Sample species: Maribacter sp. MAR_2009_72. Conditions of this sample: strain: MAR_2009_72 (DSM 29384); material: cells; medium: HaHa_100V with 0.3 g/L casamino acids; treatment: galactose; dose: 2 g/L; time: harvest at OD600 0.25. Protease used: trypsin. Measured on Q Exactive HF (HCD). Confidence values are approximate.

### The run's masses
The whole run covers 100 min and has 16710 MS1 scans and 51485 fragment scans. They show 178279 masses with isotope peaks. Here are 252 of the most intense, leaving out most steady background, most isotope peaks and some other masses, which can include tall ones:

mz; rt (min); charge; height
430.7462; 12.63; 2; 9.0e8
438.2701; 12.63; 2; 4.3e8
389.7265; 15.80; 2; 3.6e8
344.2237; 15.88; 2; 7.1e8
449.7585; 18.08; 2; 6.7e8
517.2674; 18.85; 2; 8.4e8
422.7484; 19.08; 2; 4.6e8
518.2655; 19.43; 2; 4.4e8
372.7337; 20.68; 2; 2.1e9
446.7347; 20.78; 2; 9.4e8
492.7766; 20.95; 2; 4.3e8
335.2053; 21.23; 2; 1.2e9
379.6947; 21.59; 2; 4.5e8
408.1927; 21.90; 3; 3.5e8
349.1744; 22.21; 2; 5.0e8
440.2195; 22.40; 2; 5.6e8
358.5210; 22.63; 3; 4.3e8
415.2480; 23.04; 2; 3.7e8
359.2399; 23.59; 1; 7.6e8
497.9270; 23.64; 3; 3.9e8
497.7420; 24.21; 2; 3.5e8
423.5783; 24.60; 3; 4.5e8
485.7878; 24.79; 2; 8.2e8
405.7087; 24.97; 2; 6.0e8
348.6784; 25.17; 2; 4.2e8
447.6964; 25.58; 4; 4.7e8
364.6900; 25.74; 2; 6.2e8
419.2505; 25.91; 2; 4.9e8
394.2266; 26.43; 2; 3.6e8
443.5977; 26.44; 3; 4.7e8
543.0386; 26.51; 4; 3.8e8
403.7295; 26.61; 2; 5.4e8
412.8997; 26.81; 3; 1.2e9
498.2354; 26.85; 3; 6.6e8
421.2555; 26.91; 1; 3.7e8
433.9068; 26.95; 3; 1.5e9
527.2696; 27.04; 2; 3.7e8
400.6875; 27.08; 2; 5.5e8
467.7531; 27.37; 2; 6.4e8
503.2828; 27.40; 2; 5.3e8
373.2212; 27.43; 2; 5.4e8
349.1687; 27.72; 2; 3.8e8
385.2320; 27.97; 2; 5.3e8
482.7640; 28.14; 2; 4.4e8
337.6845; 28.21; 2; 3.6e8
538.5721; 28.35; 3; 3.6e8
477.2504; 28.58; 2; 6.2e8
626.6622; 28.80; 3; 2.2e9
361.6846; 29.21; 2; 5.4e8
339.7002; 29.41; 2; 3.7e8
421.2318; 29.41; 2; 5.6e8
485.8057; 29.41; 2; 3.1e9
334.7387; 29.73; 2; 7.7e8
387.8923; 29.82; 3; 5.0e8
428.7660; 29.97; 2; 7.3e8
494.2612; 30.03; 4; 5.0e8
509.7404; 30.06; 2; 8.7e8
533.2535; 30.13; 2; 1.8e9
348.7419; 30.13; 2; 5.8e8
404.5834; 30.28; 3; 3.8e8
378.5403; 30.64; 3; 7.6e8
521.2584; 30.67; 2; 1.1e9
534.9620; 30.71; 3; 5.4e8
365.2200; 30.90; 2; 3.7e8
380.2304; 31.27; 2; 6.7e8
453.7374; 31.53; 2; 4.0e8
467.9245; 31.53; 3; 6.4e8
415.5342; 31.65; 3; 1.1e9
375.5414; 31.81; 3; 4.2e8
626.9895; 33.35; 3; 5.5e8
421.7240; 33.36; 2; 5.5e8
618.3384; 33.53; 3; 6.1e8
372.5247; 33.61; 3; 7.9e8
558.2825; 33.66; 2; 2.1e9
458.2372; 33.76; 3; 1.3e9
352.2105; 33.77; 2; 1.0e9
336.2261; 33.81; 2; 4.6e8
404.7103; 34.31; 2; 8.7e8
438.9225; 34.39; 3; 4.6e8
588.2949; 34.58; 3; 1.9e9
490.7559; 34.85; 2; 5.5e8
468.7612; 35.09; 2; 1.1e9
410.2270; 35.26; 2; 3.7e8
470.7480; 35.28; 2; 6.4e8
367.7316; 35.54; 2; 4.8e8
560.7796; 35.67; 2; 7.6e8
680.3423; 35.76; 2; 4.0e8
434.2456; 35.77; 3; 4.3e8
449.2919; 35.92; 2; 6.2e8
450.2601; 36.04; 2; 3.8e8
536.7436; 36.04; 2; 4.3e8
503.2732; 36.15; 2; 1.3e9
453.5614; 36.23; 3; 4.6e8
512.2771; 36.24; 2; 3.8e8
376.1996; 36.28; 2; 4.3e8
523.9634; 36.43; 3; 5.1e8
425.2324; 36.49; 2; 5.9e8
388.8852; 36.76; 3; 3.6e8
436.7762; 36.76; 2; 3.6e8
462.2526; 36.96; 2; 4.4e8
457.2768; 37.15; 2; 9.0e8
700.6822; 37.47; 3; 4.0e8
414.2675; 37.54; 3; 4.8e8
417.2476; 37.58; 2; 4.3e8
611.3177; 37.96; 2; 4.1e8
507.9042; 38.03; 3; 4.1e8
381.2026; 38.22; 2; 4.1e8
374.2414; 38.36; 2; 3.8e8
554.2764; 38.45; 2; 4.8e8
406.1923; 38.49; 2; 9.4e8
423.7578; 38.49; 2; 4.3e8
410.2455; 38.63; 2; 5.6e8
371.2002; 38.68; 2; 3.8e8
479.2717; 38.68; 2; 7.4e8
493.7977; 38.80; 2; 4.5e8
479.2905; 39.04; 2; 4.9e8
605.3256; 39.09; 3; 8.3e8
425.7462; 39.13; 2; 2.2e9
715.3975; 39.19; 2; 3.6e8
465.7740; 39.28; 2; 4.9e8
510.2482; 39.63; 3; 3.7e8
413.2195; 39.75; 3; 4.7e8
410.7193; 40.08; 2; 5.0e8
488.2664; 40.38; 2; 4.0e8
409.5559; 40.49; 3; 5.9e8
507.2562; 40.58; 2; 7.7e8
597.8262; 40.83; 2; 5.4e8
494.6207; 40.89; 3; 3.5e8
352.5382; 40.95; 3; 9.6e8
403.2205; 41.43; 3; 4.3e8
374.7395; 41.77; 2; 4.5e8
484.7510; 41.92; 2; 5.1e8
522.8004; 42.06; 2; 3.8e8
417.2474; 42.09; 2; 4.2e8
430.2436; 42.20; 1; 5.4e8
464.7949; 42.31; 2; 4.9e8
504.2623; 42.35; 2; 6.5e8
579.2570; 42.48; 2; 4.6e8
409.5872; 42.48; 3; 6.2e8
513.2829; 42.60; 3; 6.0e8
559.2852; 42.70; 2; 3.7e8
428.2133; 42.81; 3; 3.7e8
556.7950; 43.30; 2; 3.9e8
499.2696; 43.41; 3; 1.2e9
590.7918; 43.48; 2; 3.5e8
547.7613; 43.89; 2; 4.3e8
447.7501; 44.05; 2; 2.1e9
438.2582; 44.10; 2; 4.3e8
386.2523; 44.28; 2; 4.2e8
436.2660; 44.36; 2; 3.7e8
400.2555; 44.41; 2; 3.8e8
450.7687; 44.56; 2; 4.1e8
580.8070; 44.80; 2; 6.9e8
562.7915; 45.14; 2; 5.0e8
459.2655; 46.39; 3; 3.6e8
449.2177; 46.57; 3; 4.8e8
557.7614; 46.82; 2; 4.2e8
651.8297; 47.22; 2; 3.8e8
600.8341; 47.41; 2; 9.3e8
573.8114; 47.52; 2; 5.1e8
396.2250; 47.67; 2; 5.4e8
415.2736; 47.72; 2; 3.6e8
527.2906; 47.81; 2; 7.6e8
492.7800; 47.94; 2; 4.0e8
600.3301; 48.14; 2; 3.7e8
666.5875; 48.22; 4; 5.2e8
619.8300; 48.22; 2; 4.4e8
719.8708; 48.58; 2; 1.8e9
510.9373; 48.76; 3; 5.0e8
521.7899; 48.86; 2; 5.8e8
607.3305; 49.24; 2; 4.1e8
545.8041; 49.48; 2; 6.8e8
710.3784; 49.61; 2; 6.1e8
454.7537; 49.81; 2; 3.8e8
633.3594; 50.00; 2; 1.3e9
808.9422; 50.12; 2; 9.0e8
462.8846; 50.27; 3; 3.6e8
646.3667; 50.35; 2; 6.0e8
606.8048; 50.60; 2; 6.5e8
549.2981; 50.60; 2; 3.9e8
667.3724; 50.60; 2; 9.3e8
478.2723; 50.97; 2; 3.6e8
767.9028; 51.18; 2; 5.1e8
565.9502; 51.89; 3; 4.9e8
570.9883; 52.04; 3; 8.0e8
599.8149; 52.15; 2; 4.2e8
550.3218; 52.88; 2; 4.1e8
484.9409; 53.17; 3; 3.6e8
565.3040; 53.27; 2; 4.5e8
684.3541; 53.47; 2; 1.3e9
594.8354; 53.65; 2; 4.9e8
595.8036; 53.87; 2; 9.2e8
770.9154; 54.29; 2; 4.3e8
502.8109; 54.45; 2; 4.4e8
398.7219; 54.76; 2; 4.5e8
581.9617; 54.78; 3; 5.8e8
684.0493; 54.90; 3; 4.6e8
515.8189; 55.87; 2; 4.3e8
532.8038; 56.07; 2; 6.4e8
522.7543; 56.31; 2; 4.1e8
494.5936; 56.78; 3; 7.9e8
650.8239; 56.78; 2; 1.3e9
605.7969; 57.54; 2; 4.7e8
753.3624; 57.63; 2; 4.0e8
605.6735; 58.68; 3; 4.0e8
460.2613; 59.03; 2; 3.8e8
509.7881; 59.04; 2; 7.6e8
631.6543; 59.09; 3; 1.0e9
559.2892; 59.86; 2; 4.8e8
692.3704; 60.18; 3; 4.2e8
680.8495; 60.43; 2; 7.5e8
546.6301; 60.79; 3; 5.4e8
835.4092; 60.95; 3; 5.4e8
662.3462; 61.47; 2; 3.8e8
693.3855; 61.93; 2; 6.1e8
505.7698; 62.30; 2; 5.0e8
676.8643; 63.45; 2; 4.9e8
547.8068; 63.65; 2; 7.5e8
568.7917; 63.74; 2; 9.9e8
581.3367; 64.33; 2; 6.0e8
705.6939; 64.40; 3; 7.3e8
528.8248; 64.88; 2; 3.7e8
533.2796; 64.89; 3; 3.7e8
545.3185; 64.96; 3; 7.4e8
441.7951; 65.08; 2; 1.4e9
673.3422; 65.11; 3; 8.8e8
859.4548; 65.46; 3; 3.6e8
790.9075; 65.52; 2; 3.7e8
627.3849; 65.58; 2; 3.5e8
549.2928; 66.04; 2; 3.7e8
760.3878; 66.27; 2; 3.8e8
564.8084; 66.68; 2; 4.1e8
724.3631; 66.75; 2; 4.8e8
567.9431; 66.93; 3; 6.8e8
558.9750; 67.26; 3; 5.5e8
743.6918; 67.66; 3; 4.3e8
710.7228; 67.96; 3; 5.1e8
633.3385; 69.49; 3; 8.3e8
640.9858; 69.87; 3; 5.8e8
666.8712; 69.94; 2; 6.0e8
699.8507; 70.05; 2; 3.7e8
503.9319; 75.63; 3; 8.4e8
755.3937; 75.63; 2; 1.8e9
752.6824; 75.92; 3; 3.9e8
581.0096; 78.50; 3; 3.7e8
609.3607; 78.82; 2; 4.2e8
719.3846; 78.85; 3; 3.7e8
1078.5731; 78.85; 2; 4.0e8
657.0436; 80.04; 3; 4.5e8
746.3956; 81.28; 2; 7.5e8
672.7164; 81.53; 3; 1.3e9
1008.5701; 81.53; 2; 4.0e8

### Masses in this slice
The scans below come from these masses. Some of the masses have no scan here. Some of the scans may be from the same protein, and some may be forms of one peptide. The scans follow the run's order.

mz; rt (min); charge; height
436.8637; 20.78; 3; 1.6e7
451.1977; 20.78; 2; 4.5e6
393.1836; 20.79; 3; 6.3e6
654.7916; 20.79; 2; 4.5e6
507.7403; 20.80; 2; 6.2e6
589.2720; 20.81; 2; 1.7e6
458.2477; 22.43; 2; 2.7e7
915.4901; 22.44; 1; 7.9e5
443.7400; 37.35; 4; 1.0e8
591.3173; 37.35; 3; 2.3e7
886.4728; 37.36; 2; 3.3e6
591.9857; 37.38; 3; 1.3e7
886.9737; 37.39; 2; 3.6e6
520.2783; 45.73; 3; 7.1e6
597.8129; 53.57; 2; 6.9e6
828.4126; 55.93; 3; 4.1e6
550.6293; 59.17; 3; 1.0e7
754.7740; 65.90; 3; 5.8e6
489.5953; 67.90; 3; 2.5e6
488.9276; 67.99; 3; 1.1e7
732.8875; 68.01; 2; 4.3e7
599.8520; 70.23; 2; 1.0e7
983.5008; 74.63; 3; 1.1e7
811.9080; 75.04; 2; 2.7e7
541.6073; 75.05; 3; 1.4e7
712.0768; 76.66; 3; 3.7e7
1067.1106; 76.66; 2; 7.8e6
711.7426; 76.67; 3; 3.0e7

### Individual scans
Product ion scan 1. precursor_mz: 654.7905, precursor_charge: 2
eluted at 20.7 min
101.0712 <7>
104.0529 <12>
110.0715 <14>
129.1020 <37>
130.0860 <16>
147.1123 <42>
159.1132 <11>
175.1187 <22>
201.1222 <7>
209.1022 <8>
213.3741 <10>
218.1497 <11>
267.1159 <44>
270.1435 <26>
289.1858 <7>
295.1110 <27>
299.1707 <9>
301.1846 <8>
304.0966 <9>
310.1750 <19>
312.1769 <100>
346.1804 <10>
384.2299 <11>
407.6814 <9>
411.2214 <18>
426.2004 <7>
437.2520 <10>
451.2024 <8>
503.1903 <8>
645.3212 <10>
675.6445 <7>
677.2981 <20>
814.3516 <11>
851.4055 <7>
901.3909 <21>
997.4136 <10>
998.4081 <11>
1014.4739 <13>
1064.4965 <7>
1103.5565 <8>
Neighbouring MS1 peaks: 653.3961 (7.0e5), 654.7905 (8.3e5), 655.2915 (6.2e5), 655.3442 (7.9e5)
Peptide call: MYLSHSYDHR
Match confidence: 0.99
From: Dihydrolipoamide acetyltransferase component of pyruvate dehydrogenase complex (V1I91_15225, A0ABU7IWU6, Maribacter cobaltidurans)
Fragment assignments:
* 104.0529 = immonium M
* 110.0715 = immonium H
* 175.1187 = y1
* 201.1222 = internal LS
* 267.1159 = a2
* 295.1110 = b2
* 312.1769 = y2
* 407.6814 = y6^2
* 451.2024 = y7^2
* 503.1903 = internal HSYD
* 677.2981 = y5
* 814.3516 = y6
* 901.3909 = y7
* 997.4136 = b8
* 998.4081 = b8+i
* 1014.4739 = y8

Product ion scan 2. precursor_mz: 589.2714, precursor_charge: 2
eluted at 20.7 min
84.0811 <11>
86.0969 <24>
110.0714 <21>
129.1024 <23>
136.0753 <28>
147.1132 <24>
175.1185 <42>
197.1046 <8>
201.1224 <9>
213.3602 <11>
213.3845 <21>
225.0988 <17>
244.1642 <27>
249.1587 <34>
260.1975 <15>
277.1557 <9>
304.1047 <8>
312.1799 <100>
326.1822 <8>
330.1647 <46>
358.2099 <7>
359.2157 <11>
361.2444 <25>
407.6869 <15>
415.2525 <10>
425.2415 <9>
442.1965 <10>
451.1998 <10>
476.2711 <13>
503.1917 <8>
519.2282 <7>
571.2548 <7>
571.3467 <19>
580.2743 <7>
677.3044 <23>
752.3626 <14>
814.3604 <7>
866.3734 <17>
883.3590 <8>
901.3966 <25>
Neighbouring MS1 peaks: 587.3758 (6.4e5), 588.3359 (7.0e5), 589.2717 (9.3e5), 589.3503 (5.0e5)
Relative to scan 1, the neutral mass is about 131.04 Da lighter. The two peak together, so the shorter may have broken off the longer in the ion source. Recurring here: scan 1's y1, y2, y5, y6, y6^2, y7 and y7^2. Shifted by that mass: that scan's b8 to 866.3734 (b7 here).
Peptide call: YLSHSYDHR
Match confidence: 0.99
From: Dihydrolipoamide acetyltransferase component of pyruvate dehydrogenase complex (V1I91_15225, A0ABU7IWU6, Maribacter cobaltidurans)
Fragment assignments:
* 86.0969 = immonium L/I
* 110.0714 = immonium H
* 136.0753 = immonium Y
* 175.1185 = y1
* 197.1046 = internal SH-28
* 201.1224 = internal LS
* 225.0988 = internal SH
* 249.1587 = a2
* 277.1557 = b2
* 312.1799 = y2
* 407.6869 = y6^2
* 442.1965 = y7-18^2
* 451.1998 = y7^2
* 503.1917 = internal HSYD
* 580.2743 = precursor-18^2
* 677.3044 = y5
* 814.3604 = y6
* 866.3734 = b7
* 901.3966 = y7

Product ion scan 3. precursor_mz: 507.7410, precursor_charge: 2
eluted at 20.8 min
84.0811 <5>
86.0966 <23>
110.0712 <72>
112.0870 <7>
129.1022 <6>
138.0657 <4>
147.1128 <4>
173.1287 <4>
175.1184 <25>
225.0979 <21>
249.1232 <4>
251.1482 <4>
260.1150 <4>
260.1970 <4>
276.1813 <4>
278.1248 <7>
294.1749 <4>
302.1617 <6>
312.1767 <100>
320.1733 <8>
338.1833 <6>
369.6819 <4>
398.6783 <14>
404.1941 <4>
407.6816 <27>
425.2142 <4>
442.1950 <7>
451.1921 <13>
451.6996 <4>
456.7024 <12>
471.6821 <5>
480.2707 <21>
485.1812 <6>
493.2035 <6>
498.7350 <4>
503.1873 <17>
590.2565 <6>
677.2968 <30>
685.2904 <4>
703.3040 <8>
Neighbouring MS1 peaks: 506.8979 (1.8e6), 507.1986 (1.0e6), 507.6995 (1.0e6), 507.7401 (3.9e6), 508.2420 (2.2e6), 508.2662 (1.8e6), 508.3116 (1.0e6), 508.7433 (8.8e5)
Relative to scan 2, the neutral mass is about 163.06 Da lighter. The two peak together, so the shorter may have broken off the longer in the ion source. Recurring here: scan 2's y1, y2, y5, y6^2 and y7^2. Moved by the same mass: that scan's b7 to 703.3040 (b6 here).
Peptide call: LSHSYDHR
Match confidence: 0.99
From: Dihydrolipoamide acetyltransferase component of pyruvate dehydrogenase complex (V1I91_15225, A0ABU7IWU6, Maribacter cobaltidurans)
Fragment assignments:
* 86.0966 = immonium L/I
* 110.0712 = immonium H
* 112.0870 = immonium R-17
* 173.1287 = a2
* 175.1184 = y1
* 225.0979 = internal SH
* 312.1767 = y2
* 320.1733 = b3-18
* 338.1833 = b3
* 398.6783 = y6-18^2
* 407.6816 = y6^2
* 425.2142 = b4
* 442.1950 = y7-18^2
* 451.1921 = y7^2
* 498.7350 = precursor-18^2
* 503.1873 = internal HSYD
* 590.2565 = y4
* 677.2968 = y5
* 685.2904 = b6-18
* 703.3040 = b6

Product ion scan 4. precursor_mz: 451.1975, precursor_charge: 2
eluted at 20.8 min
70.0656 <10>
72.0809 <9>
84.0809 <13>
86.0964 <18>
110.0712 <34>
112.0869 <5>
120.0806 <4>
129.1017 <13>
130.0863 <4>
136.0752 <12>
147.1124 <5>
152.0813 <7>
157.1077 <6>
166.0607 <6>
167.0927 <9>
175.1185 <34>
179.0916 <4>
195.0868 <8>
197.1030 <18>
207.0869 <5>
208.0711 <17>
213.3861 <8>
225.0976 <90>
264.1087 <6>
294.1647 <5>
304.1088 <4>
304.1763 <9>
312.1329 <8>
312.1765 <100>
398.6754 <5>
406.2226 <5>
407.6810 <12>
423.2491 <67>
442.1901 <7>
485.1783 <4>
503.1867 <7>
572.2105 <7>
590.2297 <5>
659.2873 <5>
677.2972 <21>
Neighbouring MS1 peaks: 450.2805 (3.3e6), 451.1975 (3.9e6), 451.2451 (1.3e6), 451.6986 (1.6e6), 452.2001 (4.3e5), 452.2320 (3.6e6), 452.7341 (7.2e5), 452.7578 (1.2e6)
Against scan 3, the neutral mass is about 113.09 Da lighter. The two peak together, so the shorter may have broken off the longer in the ion source. Recurring here: scan 3's y1, y2, y5 and y6^2. Moved by the same mass: scan 3's b3 to 225.0976 (b2 here), b4 to 312.1329 (b3 here).
Peptide call: SHSYDHR
Match confidence: 0.98
From: Dihydrolipoamide acetyltransferase component of pyruvate dehydrogenase complex (V1I91_15225, A0ABU7IWU6, Maribacter cobaltidurans)
Fragment assignments:
* 110.0712 = immonium H
* 112.0869 = immonium R-17
* 136.0752 = immonium Y
* 157.1077 = y1-18
* 175.1185 = y1
* 197.1030 = a2
* 207.0869 = b2-18
* 225.0976 = b2
* 294.1647 = y2-18
* 312.1329 = b3
* 312.1765 = y2
* 398.6754 = y6-18^2
* 407.6810 = y6^2
* 442.1901 = precursor-18^2
* 503.1867 = internal HSYD
* 572.2105 = b5-18
* 659.2873 = y5-18
* 677.2972 = y5

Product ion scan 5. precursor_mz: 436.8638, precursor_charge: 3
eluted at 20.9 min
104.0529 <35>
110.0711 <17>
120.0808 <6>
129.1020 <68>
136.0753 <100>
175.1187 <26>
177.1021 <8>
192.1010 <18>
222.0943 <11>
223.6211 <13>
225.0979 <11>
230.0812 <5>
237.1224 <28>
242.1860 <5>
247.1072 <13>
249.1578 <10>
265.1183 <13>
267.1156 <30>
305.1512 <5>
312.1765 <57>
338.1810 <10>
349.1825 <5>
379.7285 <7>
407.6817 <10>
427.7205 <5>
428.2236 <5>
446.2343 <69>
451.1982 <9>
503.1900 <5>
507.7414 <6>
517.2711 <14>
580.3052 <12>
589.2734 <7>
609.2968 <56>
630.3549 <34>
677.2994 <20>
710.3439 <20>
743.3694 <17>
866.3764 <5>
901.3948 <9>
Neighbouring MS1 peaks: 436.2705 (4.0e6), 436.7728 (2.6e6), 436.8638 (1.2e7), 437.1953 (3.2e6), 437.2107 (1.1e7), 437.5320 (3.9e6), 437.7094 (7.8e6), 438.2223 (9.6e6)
Same neutral mass as scan 1, at another charge and at about the same time. Recurring here: that scan's y1, y2, y5, y6^2, y7 and y7^2.
Peptide call: MYLSHSYDHR
Match confidence: 0.99
From: Dihydrolipoamide acetyltransferase component of pyruvate dehydrogenase complex (V1I91_15225, A0ABU7IWU6, Maribacter cobaltidurans)
Fragment assignments:
* 104.0529 = immonium M
* 110.0711 = immonium H
* 136.0753 = immonium Y
* 175.1187 = y1
* 225.0979 = internal SH
* 267.1156 = a2
* 312.1765 = y2
* 338.1810 = internal LSH
* 407.6817 = y6^2
* 451.1982 = y7^2
* 503.1900 = internal HSYD
* 507.7414 = y8^2
* 589.2734 = y9^2
* 677.2994 = y5
* 901.3948 = y7
Apparently also in the isolation window: YTYPSSR/2 at m/z 437.21, with b2 265.1183, y3 349.1825, y4 446.2343, y5 609.2968, y6 710.3439

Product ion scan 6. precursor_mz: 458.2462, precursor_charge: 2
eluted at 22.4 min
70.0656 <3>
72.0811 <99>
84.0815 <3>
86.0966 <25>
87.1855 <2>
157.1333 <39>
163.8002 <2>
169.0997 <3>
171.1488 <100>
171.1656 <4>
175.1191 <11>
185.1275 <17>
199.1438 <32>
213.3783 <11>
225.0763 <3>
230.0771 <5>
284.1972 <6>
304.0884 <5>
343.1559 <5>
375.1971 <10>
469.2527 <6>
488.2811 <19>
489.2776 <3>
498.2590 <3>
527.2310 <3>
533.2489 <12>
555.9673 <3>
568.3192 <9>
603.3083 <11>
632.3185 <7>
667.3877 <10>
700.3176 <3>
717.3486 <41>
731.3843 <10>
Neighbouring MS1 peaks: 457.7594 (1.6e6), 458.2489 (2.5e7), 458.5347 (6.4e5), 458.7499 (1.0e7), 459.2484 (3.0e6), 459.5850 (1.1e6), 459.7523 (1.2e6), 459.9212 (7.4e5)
Peptide call: VVNDLAER
Match confidence: 0.90
From: Dihydrolipoamide acetyltransferase component of pyruvate dehydrogenase complex (V1I91_15225, A0ABU7IWU6, Maribacter cobaltidurans)
Fragment assignments:
* 72.0811 = immonium V
* 86.0966 = immonium L/I
* 157.1333 = internal LA-28
* 171.1488 = a2
* 175.1191 = y1
* 185.1275 = internal LA
* 199.1438 = b2
* 230.0771 = internal ND
* 375.1971 = y3
* 488.2811 = y4
* 603.3083 = y5
* 700.3176 = y6-17
* 717.3486 = y6

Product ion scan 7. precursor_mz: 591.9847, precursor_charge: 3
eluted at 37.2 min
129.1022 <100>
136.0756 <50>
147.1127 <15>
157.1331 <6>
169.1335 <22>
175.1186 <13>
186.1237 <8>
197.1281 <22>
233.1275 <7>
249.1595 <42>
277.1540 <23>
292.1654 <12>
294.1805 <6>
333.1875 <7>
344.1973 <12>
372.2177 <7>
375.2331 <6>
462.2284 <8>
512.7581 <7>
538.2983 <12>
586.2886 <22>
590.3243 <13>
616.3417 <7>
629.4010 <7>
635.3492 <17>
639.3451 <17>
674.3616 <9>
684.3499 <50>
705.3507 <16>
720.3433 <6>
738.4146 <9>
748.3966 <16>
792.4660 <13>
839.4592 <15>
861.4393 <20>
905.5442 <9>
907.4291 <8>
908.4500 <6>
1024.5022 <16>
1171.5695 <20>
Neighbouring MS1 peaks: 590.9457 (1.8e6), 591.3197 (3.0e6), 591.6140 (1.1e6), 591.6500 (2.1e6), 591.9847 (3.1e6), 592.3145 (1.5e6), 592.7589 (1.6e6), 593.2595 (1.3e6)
Peptide call: LYKPVFYGVDKETGR isolated at M+2
Match confidence: 0.99
Fragment assignments:
* 136.0756 = immonium Y
* 169.1335 = internal PV-28
* 175.1186 = y1
* 197.1281 = internal PV
* 249.1595 = a2
* 277.1540 = b2
* 292.1654 = internal YK
* 333.1875 = y3
* 344.1973 = internal PVF
* 462.2284 = y4
* 512.7581 = y9^2
* 586.2886 = y10^2
* 590.3243 = y5
* 684.3499 = y12^2
* 705.3507 = y6
* 748.3966 = y13^2
* 861.4393 = y8
* 1024.5022 = y9
* 1171.5695 = y10

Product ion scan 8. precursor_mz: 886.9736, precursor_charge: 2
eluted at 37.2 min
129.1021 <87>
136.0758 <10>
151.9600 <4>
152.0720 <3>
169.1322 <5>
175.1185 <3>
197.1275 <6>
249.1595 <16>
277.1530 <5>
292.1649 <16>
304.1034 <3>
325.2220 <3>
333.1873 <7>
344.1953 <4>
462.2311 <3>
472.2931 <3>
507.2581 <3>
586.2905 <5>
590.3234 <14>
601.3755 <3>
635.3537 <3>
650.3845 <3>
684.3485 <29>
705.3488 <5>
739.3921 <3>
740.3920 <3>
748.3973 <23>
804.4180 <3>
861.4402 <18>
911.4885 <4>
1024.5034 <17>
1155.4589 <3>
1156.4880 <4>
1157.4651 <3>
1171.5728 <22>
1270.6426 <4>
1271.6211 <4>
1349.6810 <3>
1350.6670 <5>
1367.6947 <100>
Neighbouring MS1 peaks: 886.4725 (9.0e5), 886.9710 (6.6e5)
Peptide call: LYKPVFYGVDKETGR isolated at M+1
Match confidence: 0.99
Fragment assignments:
* 136.0758 = immonium Y
* 169.1322 = internal PV-28
* 175.1185 = y1
* 197.1275 = internal PV
* 249.1595 = a2
* 277.1530 = b2
* 292.1649 = internal YK
* 325.2220 = internal KPV
* 333.1873 = y3
* 344.1953 = internal PVF
* 462.2311 = y4
* 472.2931 = internal KPVF
* 507.2581 = internal PVFY
* 586.2905 = y10^2
* 590.3234 = y5
* 601.3755 = b5
* 684.3485 = y12^2
* 705.3488 = y6
* 739.3921 = y13-18^2
* 748.3973 = y13^2
* 804.4180 = y7
* 861.4402 = y8
* 1024.5034 = y9
* 1171.5728 = y10
* 1270.6426 = y11
* 1349.6810 = y12-18
* 1350.6670 = y12-17
* 1367.6947 = y12

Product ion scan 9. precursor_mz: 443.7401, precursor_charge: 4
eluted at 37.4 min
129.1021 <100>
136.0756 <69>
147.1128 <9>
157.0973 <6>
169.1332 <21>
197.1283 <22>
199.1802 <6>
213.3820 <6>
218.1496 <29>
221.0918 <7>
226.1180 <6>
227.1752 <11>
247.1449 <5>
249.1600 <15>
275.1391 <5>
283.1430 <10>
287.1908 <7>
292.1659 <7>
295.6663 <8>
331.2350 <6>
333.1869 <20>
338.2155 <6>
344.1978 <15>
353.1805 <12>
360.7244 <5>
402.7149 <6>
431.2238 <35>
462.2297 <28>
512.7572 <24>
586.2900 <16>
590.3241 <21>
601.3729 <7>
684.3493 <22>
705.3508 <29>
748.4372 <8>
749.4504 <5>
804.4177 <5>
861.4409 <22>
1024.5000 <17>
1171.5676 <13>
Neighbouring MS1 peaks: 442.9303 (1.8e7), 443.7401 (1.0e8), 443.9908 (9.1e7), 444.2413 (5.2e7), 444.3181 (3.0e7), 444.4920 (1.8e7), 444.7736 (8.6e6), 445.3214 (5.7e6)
Peptide call: LYKPVFYGVDKETGR
Match confidence: 0.99
Fragment assignments:
* 129.1021 = internal GV-28
* 136.0756 = immonium Y
* 157.0973 = internal GV
* 169.1332 = internal PV-28
* 197.1283 = internal PV
* 221.0918 = internal YG
* 247.1449 = internal VF
* 249.1600 = a2
* 292.1659 = internal YK
* 295.6663 = y5^2
* 333.1869 = y3
* 344.1978 = internal PVF
* 353.1805 = y6^2
* 402.7149 = y7^2
* 431.2238 = y8^2
* 462.2297 = y4
* 512.7572 = y9^2
* 586.2900 = y10^2
* 590.3241 = y5
* 601.3729 = b5
* 684.3493 = y12^2
* 705.3508 = y6
* 748.4372 = b6
* 804.4177 = y7
* 861.4409 = y8
* 1024.5000 = y9
* 1171.5676 = y10

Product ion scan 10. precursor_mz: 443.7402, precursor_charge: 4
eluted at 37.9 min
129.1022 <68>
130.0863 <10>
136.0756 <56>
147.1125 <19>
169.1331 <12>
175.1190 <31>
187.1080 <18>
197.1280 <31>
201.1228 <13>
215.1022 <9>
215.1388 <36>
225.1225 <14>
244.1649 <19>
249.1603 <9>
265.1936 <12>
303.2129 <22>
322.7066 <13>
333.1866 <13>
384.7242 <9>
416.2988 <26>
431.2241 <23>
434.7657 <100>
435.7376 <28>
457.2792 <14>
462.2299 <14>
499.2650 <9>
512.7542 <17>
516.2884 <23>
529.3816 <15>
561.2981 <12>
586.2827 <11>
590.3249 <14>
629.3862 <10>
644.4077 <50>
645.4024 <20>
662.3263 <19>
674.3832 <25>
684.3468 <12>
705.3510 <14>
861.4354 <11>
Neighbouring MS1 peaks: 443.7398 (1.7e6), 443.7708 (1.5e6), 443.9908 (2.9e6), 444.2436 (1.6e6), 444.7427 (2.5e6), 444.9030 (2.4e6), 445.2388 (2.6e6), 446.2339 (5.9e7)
The same precursor as scan 9. Shared peaks include scan 9's y4, y5, y6, y8, y8^2, y9^2, y10^2 and y12^2.
Peptide call: LYKPVFYGVDKETGR
Match confidence: 0.99
Fragment assignments:
* 136.0756 = immonium Y
* 175.1190 = y1
* 249.1603 = a2
* 333.1866 = y3
* 431.2241 = y8^2
* 462.2299 = y4
* 499.2650 = y13^3
* 512.7542 = y9^2
* 586.2827 = y10^2
* 590.3249 = y5
* 684.3468 = y12^2
* 705.3510 = y6
* 861.4354 = y8

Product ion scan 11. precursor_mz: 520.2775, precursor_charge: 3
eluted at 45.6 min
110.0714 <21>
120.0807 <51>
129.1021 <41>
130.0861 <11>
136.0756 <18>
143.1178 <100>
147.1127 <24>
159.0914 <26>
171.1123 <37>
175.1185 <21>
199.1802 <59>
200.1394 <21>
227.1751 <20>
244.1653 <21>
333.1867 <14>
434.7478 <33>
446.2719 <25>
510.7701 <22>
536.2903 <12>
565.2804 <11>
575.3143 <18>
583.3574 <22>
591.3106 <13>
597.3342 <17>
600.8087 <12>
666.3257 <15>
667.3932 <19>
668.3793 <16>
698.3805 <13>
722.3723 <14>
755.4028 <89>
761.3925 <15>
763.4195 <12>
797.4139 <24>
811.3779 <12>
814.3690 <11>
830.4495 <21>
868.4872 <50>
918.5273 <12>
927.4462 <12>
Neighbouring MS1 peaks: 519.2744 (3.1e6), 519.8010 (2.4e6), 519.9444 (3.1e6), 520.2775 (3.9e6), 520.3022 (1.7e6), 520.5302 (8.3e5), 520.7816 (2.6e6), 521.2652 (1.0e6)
Peptide call: LIMANNAYHELIR isolated at M+1
Match confidence: 0.90
Fragment assignments:
* 110.0714 = immonium H
* 136.0756 = immonium Y
* 175.1185 = y1
* 199.1802 = a2
* 227.1751 = b2
* 600.8087 = y10^2
* 666.3257 = y11^2
* 667.3932 = y5
* 830.4495 = y6
Apparently also in the isolation window: RLPTEAEWELASR/3 at m/z 519.94, with y3 333.1867, y4 446.2719, y5 575.3143, b5 597.3342, y6 761.3925, b7 797.4139

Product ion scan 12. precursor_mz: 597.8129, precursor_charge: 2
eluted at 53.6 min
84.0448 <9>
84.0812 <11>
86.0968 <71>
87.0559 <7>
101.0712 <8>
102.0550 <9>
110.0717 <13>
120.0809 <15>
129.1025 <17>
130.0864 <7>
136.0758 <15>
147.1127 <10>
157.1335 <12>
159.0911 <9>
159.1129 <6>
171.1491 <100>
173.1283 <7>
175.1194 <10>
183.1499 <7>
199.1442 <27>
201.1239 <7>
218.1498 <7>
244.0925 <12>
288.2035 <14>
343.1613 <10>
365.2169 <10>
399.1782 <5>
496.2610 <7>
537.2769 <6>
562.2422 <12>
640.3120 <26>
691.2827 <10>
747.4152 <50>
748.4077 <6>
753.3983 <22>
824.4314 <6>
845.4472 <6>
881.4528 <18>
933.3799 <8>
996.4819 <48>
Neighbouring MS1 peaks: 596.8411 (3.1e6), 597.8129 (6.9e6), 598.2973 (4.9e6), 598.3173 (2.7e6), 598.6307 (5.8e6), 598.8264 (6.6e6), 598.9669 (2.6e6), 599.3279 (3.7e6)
Peptide call: VVN[+0.9840]GALGSMFAK
Match confidence: 0.99
From: Dihydrolipoamide acetyltransferase component of pyruvate dehydrogenase complex (V1I91_15225, A0ABU7IWU6, Maribacter cobaltidurans)
Fragment assignments:
* 84.0812 = immonium K-17
* 86.0968 = immonium L/I
* 120.0809 = immonium F
* 129.1025 = y1-18
* 130.0864 = y1-17
* 147.1127 = y1
* 171.1491 = a2
* 199.1442 = b2
* 201.1239 = y2-17
* 218.1498 = y2
* 244.0925 = internal N[+0.9840]GA
* 343.1613 = internal VN[+0.9840]GA
* 365.2169 = y3
* 496.2610 = y4
* 640.3120 = y6
* 753.3983 = y7
* 824.4314 = y8
* 881.4528 = y9
* 996.4819 = y10

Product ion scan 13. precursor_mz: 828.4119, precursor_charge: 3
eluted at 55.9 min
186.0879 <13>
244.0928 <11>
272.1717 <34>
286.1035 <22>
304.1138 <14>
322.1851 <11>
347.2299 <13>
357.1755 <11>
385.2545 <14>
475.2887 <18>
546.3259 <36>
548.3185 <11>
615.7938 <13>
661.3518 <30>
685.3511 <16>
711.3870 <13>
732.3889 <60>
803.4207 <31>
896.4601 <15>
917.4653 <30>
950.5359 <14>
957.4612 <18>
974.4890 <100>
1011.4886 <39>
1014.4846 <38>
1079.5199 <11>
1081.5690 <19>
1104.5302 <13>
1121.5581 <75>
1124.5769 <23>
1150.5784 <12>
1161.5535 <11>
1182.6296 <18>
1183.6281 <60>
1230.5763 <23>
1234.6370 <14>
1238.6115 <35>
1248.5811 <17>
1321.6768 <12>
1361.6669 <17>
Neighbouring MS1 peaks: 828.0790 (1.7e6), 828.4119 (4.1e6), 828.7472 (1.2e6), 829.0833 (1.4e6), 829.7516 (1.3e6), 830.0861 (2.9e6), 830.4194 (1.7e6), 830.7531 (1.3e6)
Peptide call: KELQDAGSGQFSLFGNAADAGATVK isolated at M+1
Match confidence: 0.99
Fragment assignments:
* 186.0879 = internal GQ
* 244.0928 = internal QD
* 347.2299 = y3
* 357.1755 = internal LQD
* 475.2887 = y5
* 546.3259 = y6
* 615.7938 = b12-18^2
* 661.3518 = y7
* 685.3511 = b6
* 732.3889 = y8
* 803.4207 = y9
* 917.4653 = y10
* 957.4612 = y11-17
* 974.4890 = y11
* 1014.4846 = b10
* 1104.5302 = y12-17
* 1121.5581 = y12
* 1161.5535 = b11
* 1230.5763 = b12-18
* 1234.6370 = y13
* 1248.5811 = b12
* 1321.6768 = y14
* 1361.6669 = b13

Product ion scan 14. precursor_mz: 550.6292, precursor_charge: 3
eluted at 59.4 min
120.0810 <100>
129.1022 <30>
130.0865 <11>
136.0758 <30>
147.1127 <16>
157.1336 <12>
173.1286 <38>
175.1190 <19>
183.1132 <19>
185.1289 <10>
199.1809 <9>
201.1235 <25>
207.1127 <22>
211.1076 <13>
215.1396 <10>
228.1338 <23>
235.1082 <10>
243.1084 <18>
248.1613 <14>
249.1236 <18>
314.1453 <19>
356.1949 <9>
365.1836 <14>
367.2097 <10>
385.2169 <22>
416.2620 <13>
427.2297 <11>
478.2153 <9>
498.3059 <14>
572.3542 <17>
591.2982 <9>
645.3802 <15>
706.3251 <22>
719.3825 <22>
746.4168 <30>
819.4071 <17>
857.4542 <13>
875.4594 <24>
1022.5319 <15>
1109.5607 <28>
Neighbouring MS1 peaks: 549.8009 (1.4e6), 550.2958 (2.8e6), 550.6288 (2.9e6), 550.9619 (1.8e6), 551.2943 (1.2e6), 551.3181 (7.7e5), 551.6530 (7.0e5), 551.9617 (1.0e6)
Peptide call: LNQAISFETFLHTK isolated at M+1
Match confidence: 0.99
Fragment assignments:
* 120.0810 = immonium F
* 129.1022 = y1-18
* 130.0865 = y1-17
* 147.1127 = y1
* 157.1336 = internal AI-28
* 173.1286 = internal IS-28
* 183.1132 = internal IS-18
* 185.1289 = internal AI
* 201.1235 = internal IS
* 207.1127 = internal SF-28
* 211.1076 = b2-17
* 228.1338 = b2
* 235.1082 = internal SF
* 243.1084 = internal NQ
* 248.1613 = y2
* 249.1236 = internal TF
* 314.1453 = internal NQA
* 356.1949 = b3
* 367.2097 = y3-18
* 385.2169 = y3
* 427.2297 = b4
* 498.3059 = y4
* 645.3802 = y5
* 746.4168 = y6
* 857.4542 = y7-18
* 875.4594 = y7
* 1022.5319 = y8
* 1109.5607 = y9

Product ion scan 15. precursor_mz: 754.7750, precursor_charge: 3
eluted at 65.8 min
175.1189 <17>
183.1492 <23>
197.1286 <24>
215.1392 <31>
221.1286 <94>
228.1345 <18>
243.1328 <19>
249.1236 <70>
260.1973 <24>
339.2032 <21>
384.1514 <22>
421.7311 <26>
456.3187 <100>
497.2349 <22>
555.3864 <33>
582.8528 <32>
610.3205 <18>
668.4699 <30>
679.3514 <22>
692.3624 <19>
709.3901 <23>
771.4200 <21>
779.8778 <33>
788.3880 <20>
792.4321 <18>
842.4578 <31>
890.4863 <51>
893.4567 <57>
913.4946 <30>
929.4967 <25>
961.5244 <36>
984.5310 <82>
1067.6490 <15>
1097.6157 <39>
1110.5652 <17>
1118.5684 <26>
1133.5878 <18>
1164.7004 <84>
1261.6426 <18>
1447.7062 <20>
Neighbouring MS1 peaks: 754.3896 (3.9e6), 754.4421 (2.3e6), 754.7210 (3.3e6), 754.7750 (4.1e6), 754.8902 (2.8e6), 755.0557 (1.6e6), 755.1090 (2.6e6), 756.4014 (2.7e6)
Peptide call: KNINIGMAAALPDGNLIVPVIK isolated at M+1
Match confidence: 0.90
From: Dihydrolipoamide acetyltransferase component of pyruvate dehydrogenase complex (V1I91_15225, A0ABU7IWU6, Maribacter cobaltidurans)
Fragment assignments:
* 197.1286 = internal VP
* 228.1345 = internal NI
* 260.1973 = y2
* 339.2032 = b3-17
* 384.1514 = internal PDGN
* 421.7311 = b8^2
* 456.3187 = y4
* 497.2349 = internal PDGNL
* 555.3864 = y5
* 582.8528 = y11^2
* 610.3205 = internal PDGNLI
* 668.4699 = y6
* 771.4200 = b7
* 842.4578 = b8
* 913.4946 = b9
* 984.5310 = b10
* 1067.6490 = y10
* 1097.6157 = b11
* 1164.7004 = y11

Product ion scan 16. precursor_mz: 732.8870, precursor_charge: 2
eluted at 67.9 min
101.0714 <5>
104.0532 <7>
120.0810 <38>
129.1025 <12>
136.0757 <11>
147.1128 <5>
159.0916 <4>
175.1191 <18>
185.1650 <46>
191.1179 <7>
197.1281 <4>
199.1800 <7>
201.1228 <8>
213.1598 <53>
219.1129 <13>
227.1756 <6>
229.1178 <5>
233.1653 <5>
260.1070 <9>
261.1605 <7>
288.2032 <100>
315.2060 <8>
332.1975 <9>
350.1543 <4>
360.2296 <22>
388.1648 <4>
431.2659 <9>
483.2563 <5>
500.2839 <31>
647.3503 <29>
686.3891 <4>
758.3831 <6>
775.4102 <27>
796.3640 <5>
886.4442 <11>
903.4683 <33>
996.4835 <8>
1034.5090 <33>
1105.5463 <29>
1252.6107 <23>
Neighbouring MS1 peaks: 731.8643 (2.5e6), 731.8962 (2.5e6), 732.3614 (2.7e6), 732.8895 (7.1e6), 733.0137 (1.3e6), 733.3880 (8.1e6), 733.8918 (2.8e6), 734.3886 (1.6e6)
Peptide call: VLFAMQQFPDIR
Match confidence: 0.99
Fragment assignments:
* 101.0714 = immonium Q
* 104.0532 = immonium M
* 120.0810 = immonium F
* 175.1191 = y1
* 185.1650 = a2
* 191.1179 = internal FA-28
* 201.1228 = internal DI-28
* 213.1598 = b2
* 219.1129 = internal FA
* 229.1178 = internal DI
* 233.1653 = internal LF-28
* 260.1070 = internal MQ
* 261.1605 = internal LF
* 288.2032 = y2
* 332.1975 = internal LFA
* 350.1543 = internal FAM
* 360.2296 = b3
* 388.1648 = internal MQQ
* 431.2659 = b4
* 483.2563 = y4-17
* 500.2839 = y4
* 647.3503 = y5
* 758.3831 = y6-17
* 775.4102 = y6
* 886.4442 = y7-17
* 903.4683 = y7
* 1034.5090 = y8
* 1105.5463 = y9
* 1252.6107 = y10

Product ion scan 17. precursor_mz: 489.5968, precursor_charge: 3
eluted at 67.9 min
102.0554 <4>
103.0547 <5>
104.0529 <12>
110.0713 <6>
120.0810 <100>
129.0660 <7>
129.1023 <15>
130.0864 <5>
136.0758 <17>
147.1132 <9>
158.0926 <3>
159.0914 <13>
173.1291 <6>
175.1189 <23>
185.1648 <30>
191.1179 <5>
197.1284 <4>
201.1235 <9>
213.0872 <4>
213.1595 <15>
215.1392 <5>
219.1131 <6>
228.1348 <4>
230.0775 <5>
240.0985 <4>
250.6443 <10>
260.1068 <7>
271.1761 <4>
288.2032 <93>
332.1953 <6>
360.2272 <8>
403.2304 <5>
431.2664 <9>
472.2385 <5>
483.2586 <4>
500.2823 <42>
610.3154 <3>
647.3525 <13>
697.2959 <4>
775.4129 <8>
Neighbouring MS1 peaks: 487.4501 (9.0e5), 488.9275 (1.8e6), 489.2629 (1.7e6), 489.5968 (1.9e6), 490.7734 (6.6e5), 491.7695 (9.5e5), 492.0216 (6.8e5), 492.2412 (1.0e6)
Peptide call: VLFAMQQFPDIR isolated at M+2
Match confidence: 0.98
Fragment assignments:
* 104.0529 = immonium M
* 120.0810 = immonium F
* 158.0926 = y1-17
* 175.1189 = y1
* 185.1648 = a2
* 191.1179 = internal FA-28
* 213.0872 = internal PD
* 213.1595 = b2
* 219.1131 = internal FA
* 250.6443 = y4^2
* 260.1068 = internal MQ
* 271.1761 = y2-17
* 288.2032 = y2
* 332.1953 = internal LFA
* 360.2272 = b3
* 403.2304 = y3
* 431.2664 = b4
* 500.2823 = y4
* 647.3525 = y5
* 775.4129 = y6

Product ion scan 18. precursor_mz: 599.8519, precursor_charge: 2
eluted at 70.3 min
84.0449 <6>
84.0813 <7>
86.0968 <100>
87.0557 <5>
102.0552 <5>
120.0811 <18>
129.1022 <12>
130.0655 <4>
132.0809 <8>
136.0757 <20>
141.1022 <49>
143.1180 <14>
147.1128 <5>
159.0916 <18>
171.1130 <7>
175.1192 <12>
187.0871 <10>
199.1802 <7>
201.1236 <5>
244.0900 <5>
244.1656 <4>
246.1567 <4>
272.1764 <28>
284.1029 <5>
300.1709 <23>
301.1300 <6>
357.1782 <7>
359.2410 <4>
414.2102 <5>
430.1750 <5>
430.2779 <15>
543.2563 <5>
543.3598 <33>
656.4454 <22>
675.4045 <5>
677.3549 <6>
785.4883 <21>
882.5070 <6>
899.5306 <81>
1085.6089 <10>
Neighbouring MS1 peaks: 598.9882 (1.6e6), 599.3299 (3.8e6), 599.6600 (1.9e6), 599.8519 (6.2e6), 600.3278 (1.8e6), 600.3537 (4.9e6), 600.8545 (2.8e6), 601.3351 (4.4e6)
Peptide call: IWNEILALAR
Match confidence: 0.99
Fragment assignments:
* 84.0449 = immonium E-18
* 86.0968 = immonium L/I
* 87.0557 = immonium N
* 102.0552 = immonium E
* 159.0916 = immonium W
* 175.1192 = y1
* 246.1567 = y2
* 272.1764 = a2
* 300.1709 = b2
* 301.1300 = internal WN
* 357.1782 = internal NEI
* 359.2410 = y3
* 414.2102 = b3
* 430.1750 = internal WNE
* 430.2779 = y4
* 543.2563 = b4
* 543.3598 = y5
* 656.4454 = y6
* 785.4883 = y7
* 882.5070 = y8-17
* 899.5306 = y8
* 1085.6089 = y9

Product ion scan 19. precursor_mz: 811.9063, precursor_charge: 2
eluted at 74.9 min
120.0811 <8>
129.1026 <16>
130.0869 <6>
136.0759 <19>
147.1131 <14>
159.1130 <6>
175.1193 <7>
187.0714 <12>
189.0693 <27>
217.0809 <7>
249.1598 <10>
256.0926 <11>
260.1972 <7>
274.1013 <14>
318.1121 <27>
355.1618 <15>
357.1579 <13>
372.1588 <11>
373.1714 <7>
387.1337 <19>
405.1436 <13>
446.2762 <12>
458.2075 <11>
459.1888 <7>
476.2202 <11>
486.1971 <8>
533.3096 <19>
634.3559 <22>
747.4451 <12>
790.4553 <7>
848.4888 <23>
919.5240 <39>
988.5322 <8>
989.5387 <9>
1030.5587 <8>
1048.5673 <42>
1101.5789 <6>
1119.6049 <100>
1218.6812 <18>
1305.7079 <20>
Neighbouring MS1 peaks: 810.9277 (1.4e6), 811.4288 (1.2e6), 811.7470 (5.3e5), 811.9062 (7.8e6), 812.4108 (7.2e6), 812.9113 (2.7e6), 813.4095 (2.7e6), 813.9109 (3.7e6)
Peptide call: MGESVAEATLTSWLK
Match confidence: 0.99
From: Dihydrolipoamide acetyltransferase component of pyruvate dehydrogenase complex (V1I91_15225, A0ABU7IWU6, Maribacter cobaltidurans)
Fragment assignments:
* 129.1026 = y1-18
* 130.0869 = y1-17
* 147.1131 = y1
* 187.0714 = internal GE
* 189.0693 = b2
* 217.0809 = internal ES
* 256.0926 = internal GES-18
* 260.1972 = y2
* 274.1013 = internal GES
* 318.1121 = b3
* 373.1714 = internal GESV
* 387.1337 = b4-18
* 405.1436 = b4
* 446.2762 = y3
* 486.1971 = b5-18
* 533.3096 = y4
* 634.3559 = y5
* 747.4451 = y6
* 848.4888 = y7
* 919.5240 = y8
* 1030.5587 = y9-18
* 1048.5673 = y9
* 1119.6049 = y10
* 1218.6812 = y11
* 1305.7079 = y12

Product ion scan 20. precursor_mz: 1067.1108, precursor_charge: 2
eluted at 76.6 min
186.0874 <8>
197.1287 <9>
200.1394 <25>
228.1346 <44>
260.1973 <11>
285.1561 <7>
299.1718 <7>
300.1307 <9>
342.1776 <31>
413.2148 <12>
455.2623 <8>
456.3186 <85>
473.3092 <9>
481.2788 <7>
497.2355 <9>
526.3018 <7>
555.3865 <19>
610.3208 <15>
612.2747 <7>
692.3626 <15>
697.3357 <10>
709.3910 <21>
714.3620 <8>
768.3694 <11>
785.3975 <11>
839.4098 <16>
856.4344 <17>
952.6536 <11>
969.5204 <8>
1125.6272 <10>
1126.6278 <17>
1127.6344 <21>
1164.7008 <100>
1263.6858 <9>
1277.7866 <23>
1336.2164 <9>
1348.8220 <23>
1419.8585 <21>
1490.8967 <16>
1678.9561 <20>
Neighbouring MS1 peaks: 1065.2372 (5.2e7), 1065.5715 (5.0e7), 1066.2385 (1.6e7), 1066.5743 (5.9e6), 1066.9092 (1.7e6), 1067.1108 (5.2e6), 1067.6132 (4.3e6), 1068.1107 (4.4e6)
Peptide call: NINIGMAAALPDGNLIVPVIK
Match confidence: 0.99
From: Dihydrolipoamide acetyltransferase component of pyruvate dehydrogenase complex (V1I91_15225, A0ABU7IWU6, Maribacter cobaltidurans)
Fragment assignments:
* 197.1287 = internal VP
* 200.1394 = a2
* 228.1346 = b2
* 260.1973 = y2
* 285.1561 = internal NIG
* 342.1776 = b3
* 455.2623 = b4
* 456.3186 = y4
* 497.2355 = internal PDGNL
* 555.3865 = y5
* 610.3208 = internal PDGNLI
* 697.3357 = b7-17
* 714.3620 = b7
* 768.3694 = b8-17
* 785.3975 = b8
* 839.4098 = b9-17
* 856.4344 = b9
* 969.5204 = b10
* 1164.7008 = y11
* 1277.7866 = y12
* 1348.8220 = y13
* 1419.8585 = y14
* 1490.8967 = y15
* 1678.9561 = y17

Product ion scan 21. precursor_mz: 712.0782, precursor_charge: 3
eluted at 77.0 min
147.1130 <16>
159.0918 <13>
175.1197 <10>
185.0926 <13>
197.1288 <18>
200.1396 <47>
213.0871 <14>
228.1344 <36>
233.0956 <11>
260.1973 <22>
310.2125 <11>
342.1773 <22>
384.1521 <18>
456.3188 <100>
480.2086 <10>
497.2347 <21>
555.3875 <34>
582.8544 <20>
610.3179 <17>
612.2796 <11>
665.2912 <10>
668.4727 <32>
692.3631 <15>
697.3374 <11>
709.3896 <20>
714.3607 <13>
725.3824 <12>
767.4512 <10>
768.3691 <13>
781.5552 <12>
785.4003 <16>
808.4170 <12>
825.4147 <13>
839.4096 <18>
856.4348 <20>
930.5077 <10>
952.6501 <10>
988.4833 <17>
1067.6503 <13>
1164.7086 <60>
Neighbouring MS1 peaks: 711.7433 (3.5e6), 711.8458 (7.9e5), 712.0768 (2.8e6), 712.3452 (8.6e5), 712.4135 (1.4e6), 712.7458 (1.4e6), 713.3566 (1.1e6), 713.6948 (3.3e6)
Peptide call: NINIGMAAALPDGNLIVPVIK isolated at M+1
Match confidence: 0.99
From: Dihydrolipoamide acetyltransferase component of pyruvate dehydrogenase complex (V1I91_15225, A0ABU7IWU6, Maribacter cobaltidurans)
Fragment assignments:
* 147.1130 = y1
* 185.0926 = internal PD-28
* 197.1288 = internal VP
* 200.1396 = a2
* 213.0871 = internal PD
* 228.1344 = b2
* 260.1973 = y2
* 310.2125 = internal IVP
* 342.1773 = b3
* 384.1521 = internal PDGN
* 456.3188 = y4
* 497.2347 = internal PDGNL
* 555.3875 = y5
* 582.8544 = y11^2
* 610.3179 = internal PDGNLI
* 668.4727 = y6
* 697.3374 = b7-17
* 714.3607 = b7
* 768.3691 = b8-17
* 781.5552 = y7
* 785.4003 = b8
* 839.4096 = b9-17
* 856.4348 = b9
* 1067.6503 = y10
* 1164.7086 = y11

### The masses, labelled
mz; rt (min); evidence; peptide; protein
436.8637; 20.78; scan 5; MYLSHSYDHR; Dihydrolipoamide acetyltransferase component of pyruvate dehydrogenase complex (A0ABU7IWU6)
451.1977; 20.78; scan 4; SHSYDHR; Dihydrolipoamide acetyltransferase component of pyruvate dehydrogenase complex (A0ABU7IWU6)
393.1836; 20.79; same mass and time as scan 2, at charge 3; YLSHSYDHR; Dihydrolipoamide acetyltransferase component of pyruvate dehydrogenase complex (A0ABU7IWU6)
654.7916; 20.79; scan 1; MYLSHSYDHR; Dihydrolipoamide acetyltransferase component of pyruvate dehydrogenase complex (A0ABU7IWU6)
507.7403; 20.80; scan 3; LSHSYDHR; Dihydrolipoamide acetyltransferase component of pyruvate dehydrogenase complex (A0ABU7IWU6)
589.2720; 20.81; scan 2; YLSHSYDHR; Dihydrolipoamide acetyltransferase component of pyruvate dehydrogenase complex (A0ABU7IWU6)
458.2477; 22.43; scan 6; VVNDLAER; Dihydrolipoamide acetyltransferase component of pyruvate dehydrogenase complex (A0ABU7IWU6)
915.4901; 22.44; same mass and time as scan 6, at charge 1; VVNDLAER; Dihydrolipoamide acetyltransferase component of pyruvate dehydrogenase complex (A0ABU7IWU6)
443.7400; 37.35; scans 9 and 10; LYKPVFYGVDKETGR; -
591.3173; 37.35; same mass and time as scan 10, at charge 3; LYKPVFYGVDKETGR; -
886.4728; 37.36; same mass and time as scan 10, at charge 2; LYKPVFYGVDKETGR; -
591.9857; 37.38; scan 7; LYKPVFYGVDKETGR isolated at M+2; -
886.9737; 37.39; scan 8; LYKPVFYGVDKETGR isolated at M+1; -
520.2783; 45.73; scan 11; LIMANNAYHELIR isolated at M+1; -
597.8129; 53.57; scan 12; VVN[+0.9840]GALGSMFAK; Dihydrolipoamide acetyltransferase component of pyruvate dehydrogenase complex (A0ABU7IWU6)
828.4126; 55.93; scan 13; KELQDAGSGQFSLFGNAADAGATVK isolated at M+1; -
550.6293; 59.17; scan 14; LNQAISFETFLHTK isolated at M+1; -
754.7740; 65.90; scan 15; KNINIGMAAALPDGNLIVPVIK isolated at M+1; Dihydrolipoamide acetyltransferase component of pyruvate dehydrogenase complex (A0ABU7IWU6)
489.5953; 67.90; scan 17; VLFAMQQFPDIR isolated at M+2; -
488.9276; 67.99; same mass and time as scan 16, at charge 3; VLFAMQQFPDIR; -
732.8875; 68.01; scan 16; VLFAMQQFPDIR; -
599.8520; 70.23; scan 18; IWNEILALAR; -
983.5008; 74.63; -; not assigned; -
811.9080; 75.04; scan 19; MGESVAEATLTSWLK; Dihydrolipoamide acetyltransferase component of pyruvate dehydrogenase complex (A0ABU7IWU6)
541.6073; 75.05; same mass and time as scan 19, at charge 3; MGESVAEATLTSWLK; Dihydrolipoamide acetyltransferase component of pyruvate dehydrogenase complex (A0ABU7IWU6)
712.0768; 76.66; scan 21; NINIGMAAALPDGNLIVPVIK isolated at M+1; Dihydrolipoamide acetyltransferase component of pyruvate dehydrogenase complex (A0ABU7IWU6)
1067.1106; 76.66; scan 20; NINIGMAAALPDGNLIVPVIK; Dihydrolipoamide acetyltransferase component of pyruvate dehydrogenase complex (A0ABU7IWU6)
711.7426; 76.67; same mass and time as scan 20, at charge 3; NINIGMAAALPDGNLIVPVIK; Dihydrolipoamide acetyltransferase component of pyruvate dehydrogenase complex (A0ABU7IWU6)

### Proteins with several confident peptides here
- Scans 1, 2, 3, 4, 5, 6, 12, 15, 19, 20 and 21: 9 peptides of Dihydrolipoamide acetyltransferase component of pyruvate dehydrogenase complex (V1I91_15225, A0ABU7IWU6, Maribacter cobaltidurans). These scans cover residues 11-25, 310-331, 344-351 and 418-439 of its 454 residues.